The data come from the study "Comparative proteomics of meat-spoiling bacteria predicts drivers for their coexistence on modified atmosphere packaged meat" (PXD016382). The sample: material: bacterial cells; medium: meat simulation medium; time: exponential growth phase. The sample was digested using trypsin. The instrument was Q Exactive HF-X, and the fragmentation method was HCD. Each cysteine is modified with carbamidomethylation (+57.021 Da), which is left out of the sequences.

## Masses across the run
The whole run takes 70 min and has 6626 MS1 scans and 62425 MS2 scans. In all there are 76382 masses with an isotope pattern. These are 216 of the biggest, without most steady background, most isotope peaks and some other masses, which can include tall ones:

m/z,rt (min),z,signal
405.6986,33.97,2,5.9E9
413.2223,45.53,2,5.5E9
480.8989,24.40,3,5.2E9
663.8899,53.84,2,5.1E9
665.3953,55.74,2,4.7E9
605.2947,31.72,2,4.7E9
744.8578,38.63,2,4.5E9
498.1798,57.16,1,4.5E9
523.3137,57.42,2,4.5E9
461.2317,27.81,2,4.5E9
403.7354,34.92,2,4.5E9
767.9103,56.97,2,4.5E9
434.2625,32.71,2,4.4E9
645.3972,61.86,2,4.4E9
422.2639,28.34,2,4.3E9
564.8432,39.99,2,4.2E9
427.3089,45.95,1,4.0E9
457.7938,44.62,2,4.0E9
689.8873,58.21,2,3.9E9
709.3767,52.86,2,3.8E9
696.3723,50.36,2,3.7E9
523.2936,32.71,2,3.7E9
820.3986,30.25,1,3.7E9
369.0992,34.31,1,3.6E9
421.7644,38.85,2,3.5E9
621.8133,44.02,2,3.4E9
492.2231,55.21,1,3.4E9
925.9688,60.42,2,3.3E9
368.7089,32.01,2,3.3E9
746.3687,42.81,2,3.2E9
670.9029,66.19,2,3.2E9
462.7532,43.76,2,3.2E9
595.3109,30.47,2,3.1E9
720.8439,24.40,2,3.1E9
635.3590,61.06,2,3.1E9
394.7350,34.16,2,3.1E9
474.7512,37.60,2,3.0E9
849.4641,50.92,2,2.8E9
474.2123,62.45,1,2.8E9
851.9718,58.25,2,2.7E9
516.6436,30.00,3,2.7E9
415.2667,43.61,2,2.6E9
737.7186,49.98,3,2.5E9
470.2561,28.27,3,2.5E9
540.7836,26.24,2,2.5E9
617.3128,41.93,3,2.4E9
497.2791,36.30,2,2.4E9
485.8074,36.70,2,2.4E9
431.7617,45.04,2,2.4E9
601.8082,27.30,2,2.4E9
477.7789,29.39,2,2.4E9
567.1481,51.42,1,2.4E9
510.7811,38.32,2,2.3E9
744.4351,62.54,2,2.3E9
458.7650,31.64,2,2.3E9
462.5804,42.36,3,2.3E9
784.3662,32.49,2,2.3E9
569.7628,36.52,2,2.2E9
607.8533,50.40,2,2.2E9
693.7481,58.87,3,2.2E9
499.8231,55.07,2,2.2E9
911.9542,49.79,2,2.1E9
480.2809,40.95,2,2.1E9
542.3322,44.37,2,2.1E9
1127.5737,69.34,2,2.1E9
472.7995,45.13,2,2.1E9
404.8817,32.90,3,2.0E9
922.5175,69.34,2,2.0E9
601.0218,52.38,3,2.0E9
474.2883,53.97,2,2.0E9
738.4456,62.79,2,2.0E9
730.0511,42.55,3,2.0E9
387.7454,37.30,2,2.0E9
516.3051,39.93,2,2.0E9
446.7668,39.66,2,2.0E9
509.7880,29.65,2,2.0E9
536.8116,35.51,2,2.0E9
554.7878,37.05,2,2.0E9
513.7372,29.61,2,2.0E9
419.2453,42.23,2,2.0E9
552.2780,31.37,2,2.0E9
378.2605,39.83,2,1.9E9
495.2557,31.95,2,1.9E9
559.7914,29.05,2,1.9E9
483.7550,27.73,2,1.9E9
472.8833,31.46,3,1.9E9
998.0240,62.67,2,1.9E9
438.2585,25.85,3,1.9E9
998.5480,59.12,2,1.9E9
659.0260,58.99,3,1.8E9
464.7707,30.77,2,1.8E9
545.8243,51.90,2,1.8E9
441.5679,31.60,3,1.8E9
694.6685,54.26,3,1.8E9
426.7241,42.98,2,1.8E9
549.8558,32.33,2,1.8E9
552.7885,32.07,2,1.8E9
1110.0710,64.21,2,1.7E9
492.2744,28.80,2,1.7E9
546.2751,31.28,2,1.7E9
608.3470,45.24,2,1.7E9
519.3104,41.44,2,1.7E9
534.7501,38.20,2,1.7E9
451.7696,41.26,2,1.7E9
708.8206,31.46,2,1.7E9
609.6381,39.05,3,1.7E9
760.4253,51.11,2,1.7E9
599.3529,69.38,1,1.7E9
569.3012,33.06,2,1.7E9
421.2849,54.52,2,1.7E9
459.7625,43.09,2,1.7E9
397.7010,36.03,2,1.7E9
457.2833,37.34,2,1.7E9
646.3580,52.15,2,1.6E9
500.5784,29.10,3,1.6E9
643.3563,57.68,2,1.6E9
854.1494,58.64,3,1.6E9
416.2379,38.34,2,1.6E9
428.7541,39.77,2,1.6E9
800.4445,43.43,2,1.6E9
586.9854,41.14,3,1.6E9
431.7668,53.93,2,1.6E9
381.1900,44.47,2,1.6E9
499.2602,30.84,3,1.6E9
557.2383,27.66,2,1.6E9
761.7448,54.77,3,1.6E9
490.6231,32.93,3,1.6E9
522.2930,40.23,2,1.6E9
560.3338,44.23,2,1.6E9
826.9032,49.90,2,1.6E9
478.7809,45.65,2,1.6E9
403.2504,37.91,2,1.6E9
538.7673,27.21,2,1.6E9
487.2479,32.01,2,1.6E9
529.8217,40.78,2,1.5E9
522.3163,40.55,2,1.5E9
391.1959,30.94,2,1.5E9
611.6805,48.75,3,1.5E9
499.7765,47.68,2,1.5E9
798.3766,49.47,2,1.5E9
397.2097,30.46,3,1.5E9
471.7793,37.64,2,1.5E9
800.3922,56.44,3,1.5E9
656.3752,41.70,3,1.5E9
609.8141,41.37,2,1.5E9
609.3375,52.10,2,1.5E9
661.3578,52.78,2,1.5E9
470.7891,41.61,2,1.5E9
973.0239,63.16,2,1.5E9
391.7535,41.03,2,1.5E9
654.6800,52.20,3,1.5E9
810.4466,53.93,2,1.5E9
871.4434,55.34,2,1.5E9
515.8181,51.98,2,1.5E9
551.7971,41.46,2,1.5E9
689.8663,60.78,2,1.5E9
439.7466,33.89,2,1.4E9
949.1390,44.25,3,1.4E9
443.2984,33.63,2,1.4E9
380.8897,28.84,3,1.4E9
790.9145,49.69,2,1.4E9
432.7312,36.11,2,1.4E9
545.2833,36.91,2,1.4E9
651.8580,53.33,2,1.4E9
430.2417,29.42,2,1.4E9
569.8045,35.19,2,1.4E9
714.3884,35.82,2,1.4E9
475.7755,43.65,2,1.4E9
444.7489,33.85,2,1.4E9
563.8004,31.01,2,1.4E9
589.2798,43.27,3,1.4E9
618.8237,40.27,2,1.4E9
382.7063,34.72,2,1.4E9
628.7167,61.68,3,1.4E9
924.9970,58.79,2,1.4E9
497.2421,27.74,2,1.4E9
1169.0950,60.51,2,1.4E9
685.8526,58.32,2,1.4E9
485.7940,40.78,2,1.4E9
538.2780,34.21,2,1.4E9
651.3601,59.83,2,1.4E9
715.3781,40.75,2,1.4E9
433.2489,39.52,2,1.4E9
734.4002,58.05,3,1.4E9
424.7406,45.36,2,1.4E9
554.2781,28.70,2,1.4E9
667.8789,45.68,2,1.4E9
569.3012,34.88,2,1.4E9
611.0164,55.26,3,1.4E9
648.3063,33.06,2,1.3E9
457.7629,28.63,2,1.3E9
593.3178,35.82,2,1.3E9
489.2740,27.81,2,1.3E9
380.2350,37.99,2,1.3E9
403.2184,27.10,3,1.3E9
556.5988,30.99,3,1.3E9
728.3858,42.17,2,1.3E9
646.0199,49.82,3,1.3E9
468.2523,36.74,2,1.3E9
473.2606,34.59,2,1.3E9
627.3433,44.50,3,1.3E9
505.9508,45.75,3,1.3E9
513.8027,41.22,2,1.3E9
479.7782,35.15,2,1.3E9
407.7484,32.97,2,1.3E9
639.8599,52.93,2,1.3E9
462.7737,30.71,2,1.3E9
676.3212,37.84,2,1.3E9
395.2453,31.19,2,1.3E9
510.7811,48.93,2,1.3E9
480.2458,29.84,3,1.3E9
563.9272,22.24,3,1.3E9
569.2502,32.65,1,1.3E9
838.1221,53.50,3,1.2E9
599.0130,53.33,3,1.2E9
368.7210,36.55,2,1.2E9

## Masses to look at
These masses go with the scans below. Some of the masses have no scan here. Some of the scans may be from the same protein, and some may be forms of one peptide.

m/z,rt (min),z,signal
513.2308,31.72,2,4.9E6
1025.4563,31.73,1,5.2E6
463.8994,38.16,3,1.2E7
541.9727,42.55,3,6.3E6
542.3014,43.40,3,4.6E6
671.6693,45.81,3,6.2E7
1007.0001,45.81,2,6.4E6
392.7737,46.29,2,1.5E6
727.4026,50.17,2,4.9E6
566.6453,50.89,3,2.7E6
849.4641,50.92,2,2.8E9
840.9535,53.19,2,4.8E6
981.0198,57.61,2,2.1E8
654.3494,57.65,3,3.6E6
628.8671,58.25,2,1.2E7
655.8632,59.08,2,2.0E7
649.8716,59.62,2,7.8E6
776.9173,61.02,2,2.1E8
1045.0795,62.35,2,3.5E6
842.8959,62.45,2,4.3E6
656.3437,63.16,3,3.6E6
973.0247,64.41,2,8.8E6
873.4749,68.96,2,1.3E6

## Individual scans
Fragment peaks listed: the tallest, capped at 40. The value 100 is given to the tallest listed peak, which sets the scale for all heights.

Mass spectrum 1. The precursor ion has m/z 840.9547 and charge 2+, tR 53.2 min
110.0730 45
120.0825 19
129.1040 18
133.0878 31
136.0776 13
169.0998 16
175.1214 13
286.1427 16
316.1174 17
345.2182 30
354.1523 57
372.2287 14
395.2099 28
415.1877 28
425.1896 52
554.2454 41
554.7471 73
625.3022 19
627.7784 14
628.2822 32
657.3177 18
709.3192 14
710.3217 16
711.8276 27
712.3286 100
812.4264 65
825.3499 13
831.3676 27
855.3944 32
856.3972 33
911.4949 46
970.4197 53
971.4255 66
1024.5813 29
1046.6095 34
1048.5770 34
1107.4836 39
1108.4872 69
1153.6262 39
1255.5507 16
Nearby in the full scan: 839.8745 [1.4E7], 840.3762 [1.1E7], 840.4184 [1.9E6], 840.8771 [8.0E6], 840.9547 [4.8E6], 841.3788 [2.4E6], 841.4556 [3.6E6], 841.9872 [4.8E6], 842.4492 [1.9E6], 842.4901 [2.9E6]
What it could be: {"VGEEIEIVGIN[-17.0265]EAPTK": "35%", "none of these": "65%"}
Peak annotations:
  345.2182 y3
  812.4264 y8
  911.4949 y9
  1024.5813 y10
  1153.6262 y11
  286.1427 b3
  415.1877 b4
  657.3177 b6
  129.1040 a2
  316.1174 int GEE

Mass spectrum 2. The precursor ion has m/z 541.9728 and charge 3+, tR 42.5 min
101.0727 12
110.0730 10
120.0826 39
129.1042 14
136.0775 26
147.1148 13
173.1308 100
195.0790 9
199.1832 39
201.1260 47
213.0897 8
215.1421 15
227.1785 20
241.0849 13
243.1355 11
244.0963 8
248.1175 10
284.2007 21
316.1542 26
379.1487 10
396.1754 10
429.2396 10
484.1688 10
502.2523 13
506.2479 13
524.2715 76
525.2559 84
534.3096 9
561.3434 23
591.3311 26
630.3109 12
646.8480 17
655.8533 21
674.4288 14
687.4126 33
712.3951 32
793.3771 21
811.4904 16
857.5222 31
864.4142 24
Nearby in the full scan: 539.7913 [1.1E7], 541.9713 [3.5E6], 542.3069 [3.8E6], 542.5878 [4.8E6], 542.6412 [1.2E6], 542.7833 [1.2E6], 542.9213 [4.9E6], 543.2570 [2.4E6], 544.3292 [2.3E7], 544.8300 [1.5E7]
What it could be: {"SLLENGAQHITVVSR": "99%"}
Peak annotations:
  561.3434 y5
  674.4288 y6
  811.4904 y7
  534.3096 y10++
  591.3311 y11++
  655.8533 y12++
  712.3951 y13++
  201.1260 b2
  646.8480 y12-H2O++
  173.1308 a2
  101.0727 immonium Q
  110.0730 immonium H

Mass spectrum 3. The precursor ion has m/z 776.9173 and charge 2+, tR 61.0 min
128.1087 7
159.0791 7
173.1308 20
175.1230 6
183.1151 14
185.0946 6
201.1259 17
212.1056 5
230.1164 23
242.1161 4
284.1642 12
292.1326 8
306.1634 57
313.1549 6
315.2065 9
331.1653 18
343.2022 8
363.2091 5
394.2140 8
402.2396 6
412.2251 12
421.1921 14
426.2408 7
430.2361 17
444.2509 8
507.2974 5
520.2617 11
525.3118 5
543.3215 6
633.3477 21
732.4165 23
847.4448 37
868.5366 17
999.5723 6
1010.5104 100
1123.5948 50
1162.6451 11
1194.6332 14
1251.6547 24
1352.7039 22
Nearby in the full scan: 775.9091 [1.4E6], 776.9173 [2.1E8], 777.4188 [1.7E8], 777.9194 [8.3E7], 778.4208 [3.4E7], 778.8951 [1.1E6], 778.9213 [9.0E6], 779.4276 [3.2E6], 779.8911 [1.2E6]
What it could be: {"VTTGAIYDVLVDMR": "99%"}
Peak annotations:
  175.1230 y1
  306.1634 y2
  421.1921 y3
  520.2617 y4
  633.3477 y5
  732.4165 y6
  847.4448 y7
  1010.5104 y8
  1123.5948 y9
  1194.6332 y10
  1251.6547 y11
  1352.7039 y12
  201.1259 b2
  430.2361 b5
  543.3215 b6
  183.1151 b2-H2O
  284.1642 b3-H2O
  412.2251 b5-H2O
  525.3118 b6-H2O
  173.1308 a2
  402.2396 a5
  159.0791 int TG
  212.1056 int TGA-H2O
  230.1164 int TGA
  331.1653 int TTGA
  343.2022 int TGAI
Probable second peptide in the scan: AYGVYMPELGLLAR, 2+, precursor 776.93. Ions: b3 292.1326, y8 868.5366, y9 999.5723, y10 1162.6451

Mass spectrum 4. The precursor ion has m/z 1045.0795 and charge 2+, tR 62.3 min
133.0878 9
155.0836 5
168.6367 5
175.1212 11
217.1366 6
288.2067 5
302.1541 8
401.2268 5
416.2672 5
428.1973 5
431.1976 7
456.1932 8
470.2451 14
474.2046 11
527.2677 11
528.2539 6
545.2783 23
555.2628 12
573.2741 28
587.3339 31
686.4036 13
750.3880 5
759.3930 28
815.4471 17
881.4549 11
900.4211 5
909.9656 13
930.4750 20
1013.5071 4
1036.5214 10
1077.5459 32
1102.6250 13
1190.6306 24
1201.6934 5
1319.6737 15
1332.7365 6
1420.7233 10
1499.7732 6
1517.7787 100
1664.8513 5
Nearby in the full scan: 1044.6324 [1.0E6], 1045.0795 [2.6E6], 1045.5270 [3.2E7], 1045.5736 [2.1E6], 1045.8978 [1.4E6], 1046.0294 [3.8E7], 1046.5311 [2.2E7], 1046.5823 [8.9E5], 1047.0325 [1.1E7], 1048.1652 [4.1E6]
What it could be: {"VATGLDSLMVGETQILSQVK": "60%", "none of these": "40%"}
Peak annotations:
  1102.6250 y10
  1201.6934 y11
  1332.7365 y12

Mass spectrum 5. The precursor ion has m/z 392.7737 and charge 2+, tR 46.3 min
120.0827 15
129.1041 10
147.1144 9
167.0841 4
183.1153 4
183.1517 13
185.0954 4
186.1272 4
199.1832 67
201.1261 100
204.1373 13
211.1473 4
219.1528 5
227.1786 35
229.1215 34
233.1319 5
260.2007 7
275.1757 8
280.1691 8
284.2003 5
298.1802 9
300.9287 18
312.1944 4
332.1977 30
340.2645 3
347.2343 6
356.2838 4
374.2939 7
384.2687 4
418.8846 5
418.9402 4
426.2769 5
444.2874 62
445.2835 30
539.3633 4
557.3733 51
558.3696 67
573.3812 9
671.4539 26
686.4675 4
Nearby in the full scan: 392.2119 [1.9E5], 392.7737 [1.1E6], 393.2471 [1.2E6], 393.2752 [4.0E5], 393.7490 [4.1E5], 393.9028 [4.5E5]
What it could be: {"ILLLGAGK": "99%"}
Peak annotations:
  147.1144 y1
  204.1373 y2
  275.1757 y3
  332.1977 y4
  445.2835 y5
  558.3696 y6
  671.4539 y7
  227.1786 b2
  340.2645 b3
  129.1041 y1-H2O
  186.1272 y2-H2O
  199.1832 a2
  284.2003 int LLG

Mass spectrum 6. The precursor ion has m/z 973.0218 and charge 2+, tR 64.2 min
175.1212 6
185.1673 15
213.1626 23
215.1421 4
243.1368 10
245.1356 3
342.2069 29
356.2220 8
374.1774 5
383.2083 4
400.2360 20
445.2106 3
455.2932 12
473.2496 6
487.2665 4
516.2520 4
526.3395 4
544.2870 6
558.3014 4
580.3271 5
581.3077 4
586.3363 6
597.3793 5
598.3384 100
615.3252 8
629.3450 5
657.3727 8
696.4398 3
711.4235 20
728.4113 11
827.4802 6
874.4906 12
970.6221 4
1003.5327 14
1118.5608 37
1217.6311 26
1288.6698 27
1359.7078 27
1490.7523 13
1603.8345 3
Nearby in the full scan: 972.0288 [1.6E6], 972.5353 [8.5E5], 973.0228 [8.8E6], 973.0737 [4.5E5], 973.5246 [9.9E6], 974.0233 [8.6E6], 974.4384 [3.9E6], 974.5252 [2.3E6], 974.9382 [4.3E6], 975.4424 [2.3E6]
What it could be: {"VLELMAAVDEYIPTPQR": "99%"}
Peak annotations:
  175.1212 y1
  400.2360 y3
  598.3384 y5
  711.4235 y6
  874.4906 y7
  1003.5327 y8
  1118.5608 y9
  1217.6311 y10
  1288.6698 y11
  1359.7078 y12
  1490.7523 y13
  1603.8345 y14
  213.1626 b2
  342.2069 b3
  455.2932 b4
  586.3363 b5
  657.3727 b6
  728.4113 b7
  827.4802 b8
  383.2083 y3-NH3
  580.3271 y5-H2O
  581.3077 y5-NH3
  185.1673 a2
  215.1421 int LE-CO
  243.1368 int LE
  245.1356 int LM
  356.2220 int LEL
  374.1774 int ELM
  487.2665 int LELM

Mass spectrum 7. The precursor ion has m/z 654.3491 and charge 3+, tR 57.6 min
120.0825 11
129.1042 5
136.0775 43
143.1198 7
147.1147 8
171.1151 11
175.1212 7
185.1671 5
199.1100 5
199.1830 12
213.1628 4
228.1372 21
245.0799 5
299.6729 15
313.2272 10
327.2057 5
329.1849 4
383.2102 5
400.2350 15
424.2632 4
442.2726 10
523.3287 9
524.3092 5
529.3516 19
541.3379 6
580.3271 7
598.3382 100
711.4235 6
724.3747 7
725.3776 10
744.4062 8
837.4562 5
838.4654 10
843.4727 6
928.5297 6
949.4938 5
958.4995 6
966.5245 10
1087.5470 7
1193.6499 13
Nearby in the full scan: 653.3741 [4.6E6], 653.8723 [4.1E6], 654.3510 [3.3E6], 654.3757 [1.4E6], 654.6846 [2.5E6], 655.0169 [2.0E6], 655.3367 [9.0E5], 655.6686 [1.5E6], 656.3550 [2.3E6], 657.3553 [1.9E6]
Relative to scan 6, this peptide measures about 16.00 Da heavier. The peaks in common include that scan's b2, y1, y3, y5 and y6. Shifted by that mass: that scan's b7 to 744.4062, b8 to 843.4727.
What it could be: {"VLELM[+15.9949]AAVDEYIPTPQR": "99%"}
Peak annotations:
  175.1212 y1
  400.2350 y3
  598.3382 y5
  299.6729 y5++
  711.4235 y6
  213.1628 b2
  744.4062 b7
  843.4727 b8
  958.4995 b9
  1087.5470 b10
  383.2102 y3-NH3
  580.3271 y5-H2O
  185.1671 a2
  143.1198 int AV-CO
  171.1151 int AV
  199.1100 int PT
  245.0799 int DE
  136.0775 immonium Y

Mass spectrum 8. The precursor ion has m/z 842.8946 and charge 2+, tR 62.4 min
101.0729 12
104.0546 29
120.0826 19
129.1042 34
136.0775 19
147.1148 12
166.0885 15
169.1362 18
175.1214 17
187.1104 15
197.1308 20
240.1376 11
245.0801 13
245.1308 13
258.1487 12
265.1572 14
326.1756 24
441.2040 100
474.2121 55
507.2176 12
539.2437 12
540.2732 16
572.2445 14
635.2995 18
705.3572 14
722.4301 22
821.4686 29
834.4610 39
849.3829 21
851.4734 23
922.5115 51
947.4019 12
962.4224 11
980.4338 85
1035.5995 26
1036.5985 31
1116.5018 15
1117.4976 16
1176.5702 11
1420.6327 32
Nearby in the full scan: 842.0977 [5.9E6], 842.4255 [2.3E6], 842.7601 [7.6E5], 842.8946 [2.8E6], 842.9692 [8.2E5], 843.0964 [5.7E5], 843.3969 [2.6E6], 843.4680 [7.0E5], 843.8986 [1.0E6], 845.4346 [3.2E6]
What it could be: {"DTEKPFMMPVEDVF": "90%"}
Peak annotations:
  166.0885 y1
  265.1572 y2
  705.3572 y6
  474.2121 b4
  849.3829 b7
  980.4338 b8
  539.2437 b9++
  1176.5702 b10
  1420.6327 b12
  962.4224 b8-H2O
  326.1756 int PVE
  441.2040 int PVED
  507.2176 int PFMM
  540.2732 int PVEDV
  104.0546 immonium M
  120.0826 immonium F

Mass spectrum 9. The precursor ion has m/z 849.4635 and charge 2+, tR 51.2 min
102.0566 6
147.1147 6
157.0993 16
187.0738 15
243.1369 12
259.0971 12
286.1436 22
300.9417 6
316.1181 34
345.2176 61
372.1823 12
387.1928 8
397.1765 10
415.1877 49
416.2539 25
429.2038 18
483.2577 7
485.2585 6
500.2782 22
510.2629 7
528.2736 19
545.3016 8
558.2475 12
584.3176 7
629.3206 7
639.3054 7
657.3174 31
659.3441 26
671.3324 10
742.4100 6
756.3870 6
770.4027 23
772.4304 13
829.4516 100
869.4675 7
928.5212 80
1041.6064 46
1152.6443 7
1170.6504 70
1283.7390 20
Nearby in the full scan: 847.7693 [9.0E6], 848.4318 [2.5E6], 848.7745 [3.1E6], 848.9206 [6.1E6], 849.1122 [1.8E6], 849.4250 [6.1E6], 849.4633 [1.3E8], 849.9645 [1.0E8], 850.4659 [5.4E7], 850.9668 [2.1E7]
What it could be: {"VGEEIEIVGINEAPTK": "99%"}
Peak annotations:
  147.1147 y1
  345.2176 y3
  416.2539 y4
  545.3016 y5
  659.3441 y6
  772.4304 y7
  829.4516 y8
  928.5212 y9
  1041.6064 y10
  1170.6504 y11
  1283.7390 y12
  157.0993 b2
  286.1436 b3
  415.1877 b4
  528.2736 b5
  657.3174 b6
  770.4027 b7
  869.4675 b8
  1152.6443 y11-H2O
  397.1765 b4-H2O
  510.2629 b5-H2O
  639.3054 b6-H2O
  387.1928 a4
  500.2782 a5
  629.3206 a6
  742.4100 a7
  187.0738 int GE
  243.1369 int EI
  259.0971 int EE
  316.1181 int GEE
  372.1823 int EEI
  429.2038 int GEEI
  102.0566 immonium E

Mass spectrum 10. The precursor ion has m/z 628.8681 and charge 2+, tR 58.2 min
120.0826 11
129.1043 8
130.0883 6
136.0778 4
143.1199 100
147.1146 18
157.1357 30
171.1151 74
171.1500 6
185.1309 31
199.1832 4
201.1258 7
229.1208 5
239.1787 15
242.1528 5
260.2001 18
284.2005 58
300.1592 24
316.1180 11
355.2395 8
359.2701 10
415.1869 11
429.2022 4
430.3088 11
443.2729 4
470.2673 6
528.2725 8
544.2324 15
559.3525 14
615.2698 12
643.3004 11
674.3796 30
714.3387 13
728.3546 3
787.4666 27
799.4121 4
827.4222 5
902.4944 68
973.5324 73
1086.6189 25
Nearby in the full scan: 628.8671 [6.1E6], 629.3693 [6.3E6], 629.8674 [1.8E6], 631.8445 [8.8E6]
What it could be: {"GILADIDEAVIK": "99%"}
Peak annotations:
  147.1146 y1
  260.2001 y2
  359.2701 y3
  430.3088 y4
  559.3525 y5
  674.3796 y6
  787.4666 y7
  902.4944 y8
  973.5324 y9
  1086.6189 y10
  171.1151 b2
  284.2005 b3
  355.2395 b4
  470.2673 b5
  827.4222 b8
  129.1043 y1-H2O
  130.0883 y1-NH3
  143.1199 a2
  157.1357 int LA-CO
  185.1309 int LA
  201.1258 int DI-CO
  229.1208 int DI
  300.1592 int LAD
  316.1180 int DEA
  415.1869 int ADID
  429.2022 int IDEA

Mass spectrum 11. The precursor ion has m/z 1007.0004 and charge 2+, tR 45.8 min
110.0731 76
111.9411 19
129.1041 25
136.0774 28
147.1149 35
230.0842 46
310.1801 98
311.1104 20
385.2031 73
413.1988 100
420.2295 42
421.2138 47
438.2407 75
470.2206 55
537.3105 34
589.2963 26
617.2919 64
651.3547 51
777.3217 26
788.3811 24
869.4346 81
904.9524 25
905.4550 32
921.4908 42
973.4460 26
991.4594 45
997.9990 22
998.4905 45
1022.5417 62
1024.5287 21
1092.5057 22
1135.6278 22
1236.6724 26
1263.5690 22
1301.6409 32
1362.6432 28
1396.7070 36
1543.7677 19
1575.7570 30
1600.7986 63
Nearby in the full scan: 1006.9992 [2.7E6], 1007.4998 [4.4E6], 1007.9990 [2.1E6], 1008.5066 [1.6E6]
What it could be: {"GFAHGFCTITGNVNVQYK": "99%"}
Peak annotations:
  147.1149 y1
  310.1801 y2
  438.2407 y3
  537.3105 y4
  651.3547 y5
  921.4908 y8
  1022.5417 y9
  1135.6278 y10
  1236.6724 y11
  1396.7070 y12
  1543.7677 y13
  1600.7986 y14
  869.4346 y15++
  904.9524 y16++
  413.1988 b4
  470.2206 b5
  617.2919 b6
  777.3217 b7
  991.4594 b9
  1092.5057 b10
  1263.5690 b12
  1362.6432 b13
  1575.7570 b15
  788.3811 b15++
  129.1041 y1-H2O
  420.2295 y3-H2O
  421.2138 y3-NH3
  973.4460 b9-H2O
  385.2031 a4
  589.2963 a6
  997.9990 precursor-H2O++
  998.4905 precursor-NH3++
  110.0731 immonium H
  136.0774 immonium Y
  905.4550 y16++ isotope

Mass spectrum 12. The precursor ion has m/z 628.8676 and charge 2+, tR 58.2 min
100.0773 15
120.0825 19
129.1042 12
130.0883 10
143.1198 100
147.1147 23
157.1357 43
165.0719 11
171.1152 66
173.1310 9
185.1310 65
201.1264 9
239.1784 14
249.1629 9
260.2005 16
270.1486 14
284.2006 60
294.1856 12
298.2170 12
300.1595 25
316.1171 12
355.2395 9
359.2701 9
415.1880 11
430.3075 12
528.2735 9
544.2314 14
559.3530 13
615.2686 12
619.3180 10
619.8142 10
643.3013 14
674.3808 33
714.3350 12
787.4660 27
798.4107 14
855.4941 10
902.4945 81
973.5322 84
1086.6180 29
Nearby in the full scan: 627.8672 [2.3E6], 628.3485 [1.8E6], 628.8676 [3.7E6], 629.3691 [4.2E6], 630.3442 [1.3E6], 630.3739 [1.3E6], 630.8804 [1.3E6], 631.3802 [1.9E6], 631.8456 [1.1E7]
Same precursor as scan 10 and at about the same time. Shared peaks include that scan's y3, y4, y5, y6, y7, y8, y9 and y10.
What it could be: {"GILADIDEAVIK": "99%"}
Peak annotations:
  147.1147 y1
  260.2005 y2
  359.2701 y3
  430.3075 y4
  559.3530 y5
  674.3808 y6
  787.4660 y7
  902.4945 y8
  973.5322 y9
  1086.6180 y10
  171.1152 b2
  284.2006 b3
  355.2395 b4
  129.1042 y1-H2O
  130.0883 y1-NH3
  143.1198 a2
  157.1357 int LA-CO
  185.1310 int LA
  298.2170 int ILA
  300.1595 int LAD
  316.1171 int DEA
  415.1880 int ADID

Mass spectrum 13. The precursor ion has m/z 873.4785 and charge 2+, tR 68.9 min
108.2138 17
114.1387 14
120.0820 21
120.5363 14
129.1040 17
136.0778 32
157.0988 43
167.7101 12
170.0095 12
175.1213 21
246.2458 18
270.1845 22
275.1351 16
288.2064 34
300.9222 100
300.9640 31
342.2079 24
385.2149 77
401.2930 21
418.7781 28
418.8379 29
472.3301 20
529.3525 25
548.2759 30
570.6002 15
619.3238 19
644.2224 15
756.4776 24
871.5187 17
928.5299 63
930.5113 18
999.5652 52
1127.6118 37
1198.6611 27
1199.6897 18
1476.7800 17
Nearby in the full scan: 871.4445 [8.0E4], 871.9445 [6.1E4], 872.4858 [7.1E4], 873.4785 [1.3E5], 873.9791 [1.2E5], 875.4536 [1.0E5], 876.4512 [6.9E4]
What it could be: {"[+43.0058]-LLDYAQAGDNIGALLR": "90%"}
Peak annotations:
  175.1213 y1
  288.2064 y2
  401.2930 y3
  472.3301 y4
  529.3525 y5
  756.4776 y7
  871.5187 y8
  928.5299 y9
  999.5652 y10
  1127.6118 y11
  1198.6611 y12
  1476.7800 y14
  157.0988 b1
  270.1845 b2
  385.2149 b3
  548.2759 b4
  619.3238 b5
  129.1040 a1
  136.0778 immonium Y

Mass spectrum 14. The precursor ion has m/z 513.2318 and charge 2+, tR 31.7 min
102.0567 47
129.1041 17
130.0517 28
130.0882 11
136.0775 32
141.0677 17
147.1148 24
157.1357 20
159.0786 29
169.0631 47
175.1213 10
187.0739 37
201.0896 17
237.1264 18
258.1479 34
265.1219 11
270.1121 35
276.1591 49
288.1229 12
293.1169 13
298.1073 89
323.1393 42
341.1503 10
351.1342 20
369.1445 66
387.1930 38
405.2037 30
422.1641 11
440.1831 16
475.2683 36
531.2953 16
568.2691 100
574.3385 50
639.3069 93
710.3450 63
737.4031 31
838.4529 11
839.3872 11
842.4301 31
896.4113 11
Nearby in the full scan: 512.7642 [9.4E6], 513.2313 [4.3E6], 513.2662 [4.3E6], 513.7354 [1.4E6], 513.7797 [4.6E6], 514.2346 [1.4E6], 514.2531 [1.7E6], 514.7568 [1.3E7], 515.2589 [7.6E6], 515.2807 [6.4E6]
What it could be: {"EGEAAYEEK": "99%"}
Peak annotations:
  147.1148 y1
  276.1591 y2
  405.2037 y3
  568.2691 y4
  639.3069 y5
  710.3450 y6
  839.3872 y7
  896.4113 y8
  187.0739 b2
  129.1041 y1-H2O
  130.0882 y1-NH3
  258.1479 y2-H2O
  387.1930 y3-H2O
  169.0631 b2-H2O
  298.1073 b3-H2O
  369.1445 b4-H2O
  440.1831 b5-H2O
  102.0567 a1
  159.0786 a2
  288.1229 a3
  201.0896 int EA
  265.1219 int YE-CO
  293.1169 int YE
  422.1641 int YEE
  136.0775 immonium Y

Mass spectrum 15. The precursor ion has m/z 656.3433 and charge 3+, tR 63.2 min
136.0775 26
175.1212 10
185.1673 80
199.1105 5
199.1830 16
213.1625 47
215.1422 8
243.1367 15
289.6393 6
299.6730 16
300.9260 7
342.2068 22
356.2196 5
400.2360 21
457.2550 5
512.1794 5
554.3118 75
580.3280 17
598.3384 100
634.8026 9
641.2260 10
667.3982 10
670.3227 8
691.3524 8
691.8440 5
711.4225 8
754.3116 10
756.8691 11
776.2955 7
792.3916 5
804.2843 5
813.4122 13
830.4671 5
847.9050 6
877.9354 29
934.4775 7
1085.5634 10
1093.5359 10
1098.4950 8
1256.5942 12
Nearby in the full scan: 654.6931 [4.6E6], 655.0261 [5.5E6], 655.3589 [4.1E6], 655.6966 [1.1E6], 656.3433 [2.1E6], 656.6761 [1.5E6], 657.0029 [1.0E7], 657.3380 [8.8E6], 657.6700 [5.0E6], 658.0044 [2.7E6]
Against scan 6, this peptide measures about 21.98 Da heavier. The peaks in common include that scan's b2, b3, y1, y3, y5 and y6.
What it could be: {"VLELMAAVDEYIPTPQR + a sodium ion in place of a proton (+21.982 Da) (site open)": "90%"}
Peak annotations:
  175.1212 y1
  400.2360 y3
  598.3384 y5
  299.6730 y5++
  711.4225 y6
  356.2196 y6++
  691.3524 y12++
  756.8691 y13++
  813.4122 y14++
  877.9354 y15++
  934.4775 y16++
  213.1625 b2
  342.2068 b3
  1093.5359 b10
  1256.5942 b11
  580.3280 y5-H2O
  185.1673 a2
  199.1105 int PT
  215.1422 int LE-CO
  243.1367 int LE
  136.0775 immonium Y

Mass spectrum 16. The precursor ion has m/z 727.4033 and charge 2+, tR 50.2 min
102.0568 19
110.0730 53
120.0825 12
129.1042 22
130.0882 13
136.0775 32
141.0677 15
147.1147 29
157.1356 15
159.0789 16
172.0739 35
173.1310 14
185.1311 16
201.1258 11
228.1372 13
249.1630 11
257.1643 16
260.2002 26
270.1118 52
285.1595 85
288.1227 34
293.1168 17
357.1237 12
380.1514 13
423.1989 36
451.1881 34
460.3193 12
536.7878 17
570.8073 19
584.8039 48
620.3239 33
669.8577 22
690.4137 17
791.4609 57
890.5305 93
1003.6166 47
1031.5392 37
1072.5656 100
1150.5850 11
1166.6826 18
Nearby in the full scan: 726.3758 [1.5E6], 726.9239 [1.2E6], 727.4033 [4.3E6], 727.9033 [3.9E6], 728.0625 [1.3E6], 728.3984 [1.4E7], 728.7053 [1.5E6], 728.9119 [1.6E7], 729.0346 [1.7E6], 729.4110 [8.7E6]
What it could be: {"ASEYIVTTESIIK": "99%"}
Peak annotations:
  147.1147 y1
  260.2002 y2
  460.3193 y4
  690.4137 y6
  791.4609 y7
  890.5305 y8
  1003.6166 y9
  1166.6826 y10
  159.0789 b2
  288.1227 b3
  451.1881 b4
  129.1042 y1-H2O
  130.0882 y1-NH3
  141.0677 b2-H2O
  270.1118 b3-H2O
  173.1310 int VT-CO
  201.1258 int VT
  293.1168 int EY
  380.1514 int SEY
  102.0568 immonium E
  136.0775 immonium Y

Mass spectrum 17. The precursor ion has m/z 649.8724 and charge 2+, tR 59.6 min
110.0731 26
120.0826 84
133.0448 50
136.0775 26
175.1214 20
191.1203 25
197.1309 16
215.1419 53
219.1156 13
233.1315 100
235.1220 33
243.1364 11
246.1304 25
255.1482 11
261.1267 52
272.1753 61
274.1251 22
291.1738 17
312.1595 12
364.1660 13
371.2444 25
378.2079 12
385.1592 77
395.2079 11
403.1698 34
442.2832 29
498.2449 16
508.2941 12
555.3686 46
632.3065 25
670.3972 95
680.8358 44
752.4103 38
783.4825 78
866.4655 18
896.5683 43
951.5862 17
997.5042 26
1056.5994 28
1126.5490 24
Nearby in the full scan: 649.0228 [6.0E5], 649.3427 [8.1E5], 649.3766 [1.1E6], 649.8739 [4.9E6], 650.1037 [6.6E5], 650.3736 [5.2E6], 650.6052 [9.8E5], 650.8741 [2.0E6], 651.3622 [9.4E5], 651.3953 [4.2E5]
What it could be: {"ELCLIDLAVPR": "99%"}
Peak annotations:
  175.1214 y1
  272.1753 y2
  371.2444 y3
  442.2832 y4
  555.3686 y5
  670.3972 y6
  783.4825 y7
  896.5683 y8
  1056.5994 y9
  243.1364 b2
  403.1698 b3
  255.1482 y2-NH3
  385.1592 b3-H2O
  498.2449 b4-H2O
  215.1419 a2
  197.1309 int VP
  246.1304 int LC-CO
  274.1251 int LC
  133.0448 immonium C(cam)

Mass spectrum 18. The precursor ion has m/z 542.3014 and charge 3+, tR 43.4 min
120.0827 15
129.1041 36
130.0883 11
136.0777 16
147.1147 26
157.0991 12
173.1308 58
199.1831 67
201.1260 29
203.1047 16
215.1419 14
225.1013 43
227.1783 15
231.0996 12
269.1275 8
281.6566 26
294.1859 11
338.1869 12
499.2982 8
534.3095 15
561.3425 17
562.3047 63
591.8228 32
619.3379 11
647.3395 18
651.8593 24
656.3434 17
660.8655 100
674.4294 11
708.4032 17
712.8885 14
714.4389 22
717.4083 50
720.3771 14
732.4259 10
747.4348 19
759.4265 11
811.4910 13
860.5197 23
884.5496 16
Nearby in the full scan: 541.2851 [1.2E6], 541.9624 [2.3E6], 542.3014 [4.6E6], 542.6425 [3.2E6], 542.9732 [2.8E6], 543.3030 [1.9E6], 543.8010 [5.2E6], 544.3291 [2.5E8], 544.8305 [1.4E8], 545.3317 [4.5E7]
Compared with scan 2, the neutral mass is about 0.99 Da heavier. Recurring here: scan 2's b2, y5, y6, y7 and y10++. Moved by the same mass, divided by the ion's charge: scan 2's y11++ to 591.8228, y12++ to 656.3434, y13++ to 712.8885.
What it could be: {"SLLEN[+0.9840]GAQHITVVSR": "98%"}
Peak annotations:
  561.3425 y5
  674.4294 y6
  811.4910 y7
  534.3095 y10++
  591.8228 y11++
  656.3434 y12++
  712.8885 y13++
  201.1260 b2
  647.3395 y12-H2O++
  173.1308 a2

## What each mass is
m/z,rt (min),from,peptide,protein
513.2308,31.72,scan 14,EGEAAYEEK,tuf
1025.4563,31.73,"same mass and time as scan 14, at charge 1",EGEAAYEEK,tuf
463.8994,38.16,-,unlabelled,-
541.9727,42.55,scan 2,SLLENGAQHITVVSR,hemA
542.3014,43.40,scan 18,SLLEN[+0.9840]GAQHITVVSR,hemA
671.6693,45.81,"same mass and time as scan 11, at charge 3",GFAHGFCTITGNVNVQYK,rfbC
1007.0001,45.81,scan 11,GFAHGFCTITGNVNVQYK,rfbC
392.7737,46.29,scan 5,ILLLGAGK,hemA
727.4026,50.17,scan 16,ASEYIVTTESIIK,hemA
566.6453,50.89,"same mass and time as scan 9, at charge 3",VGEEIEIVGINEAPTK,tuf
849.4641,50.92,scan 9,VGEEIEIVGINEAPTK,tuf
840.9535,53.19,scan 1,VGEEIEIVGIN[-17.0265]EAPTK (only a guess),"tuf, if the peptide is right"
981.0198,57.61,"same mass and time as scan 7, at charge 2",VLELM[+15.9949]AAVDEYIPTPQR,tuf
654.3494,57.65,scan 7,VLELM[+15.9949]AAVDEYIPTPQR,tuf
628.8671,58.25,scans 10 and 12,GILADIDEAVIK,hemA
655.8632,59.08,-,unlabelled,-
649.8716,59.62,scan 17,ELCLIDLAVPR,hemA
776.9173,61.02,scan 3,VTTGAIYDVLVDMR,rfbC
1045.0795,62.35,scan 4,VATGLDSLMVGETQILSQVK (uncertain),"hemA, if the peptide is right"
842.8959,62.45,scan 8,DTEKPFMMPVEDVF,tuf
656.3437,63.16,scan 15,VLELMAAVDEYIPTPQR + a sodium ion in place of a proton (+21.982 Da) (site open),tuf
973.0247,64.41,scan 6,VLELMAAVDEYIPTPQR,tuf
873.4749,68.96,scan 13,[+43.0058]-LLDYAQAGDNIGALLR,tuf

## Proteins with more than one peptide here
- Scans 2, 5, 10, 12, 16, 17 and 18: 5 peptides of Glutamyl-tRNA reductase (hemA, A0AAW9JNL3). These scans cover residues 185-192, 200-214, 267-279, 290-300 and 337-348 of its 462 residues. Scan 4 may belong here too.
- Scans 3 and 11: 2 peptides of dTDP-4-dehydrorhamnose 3,5-epimerase (rfbC, A0AAW9JQP2). These scans cover residues 76-89 and 116-133 of its 186 residues.
- Scans 6, 7, 8, 9, 13, 14 and 15: 5 peptides of Elongation factor Tu (tuf, A0AAW9K5J9). These scans cover residues 180-219, 239-254 and 266-281 of its 298 residues. Scan 1 may belong here too.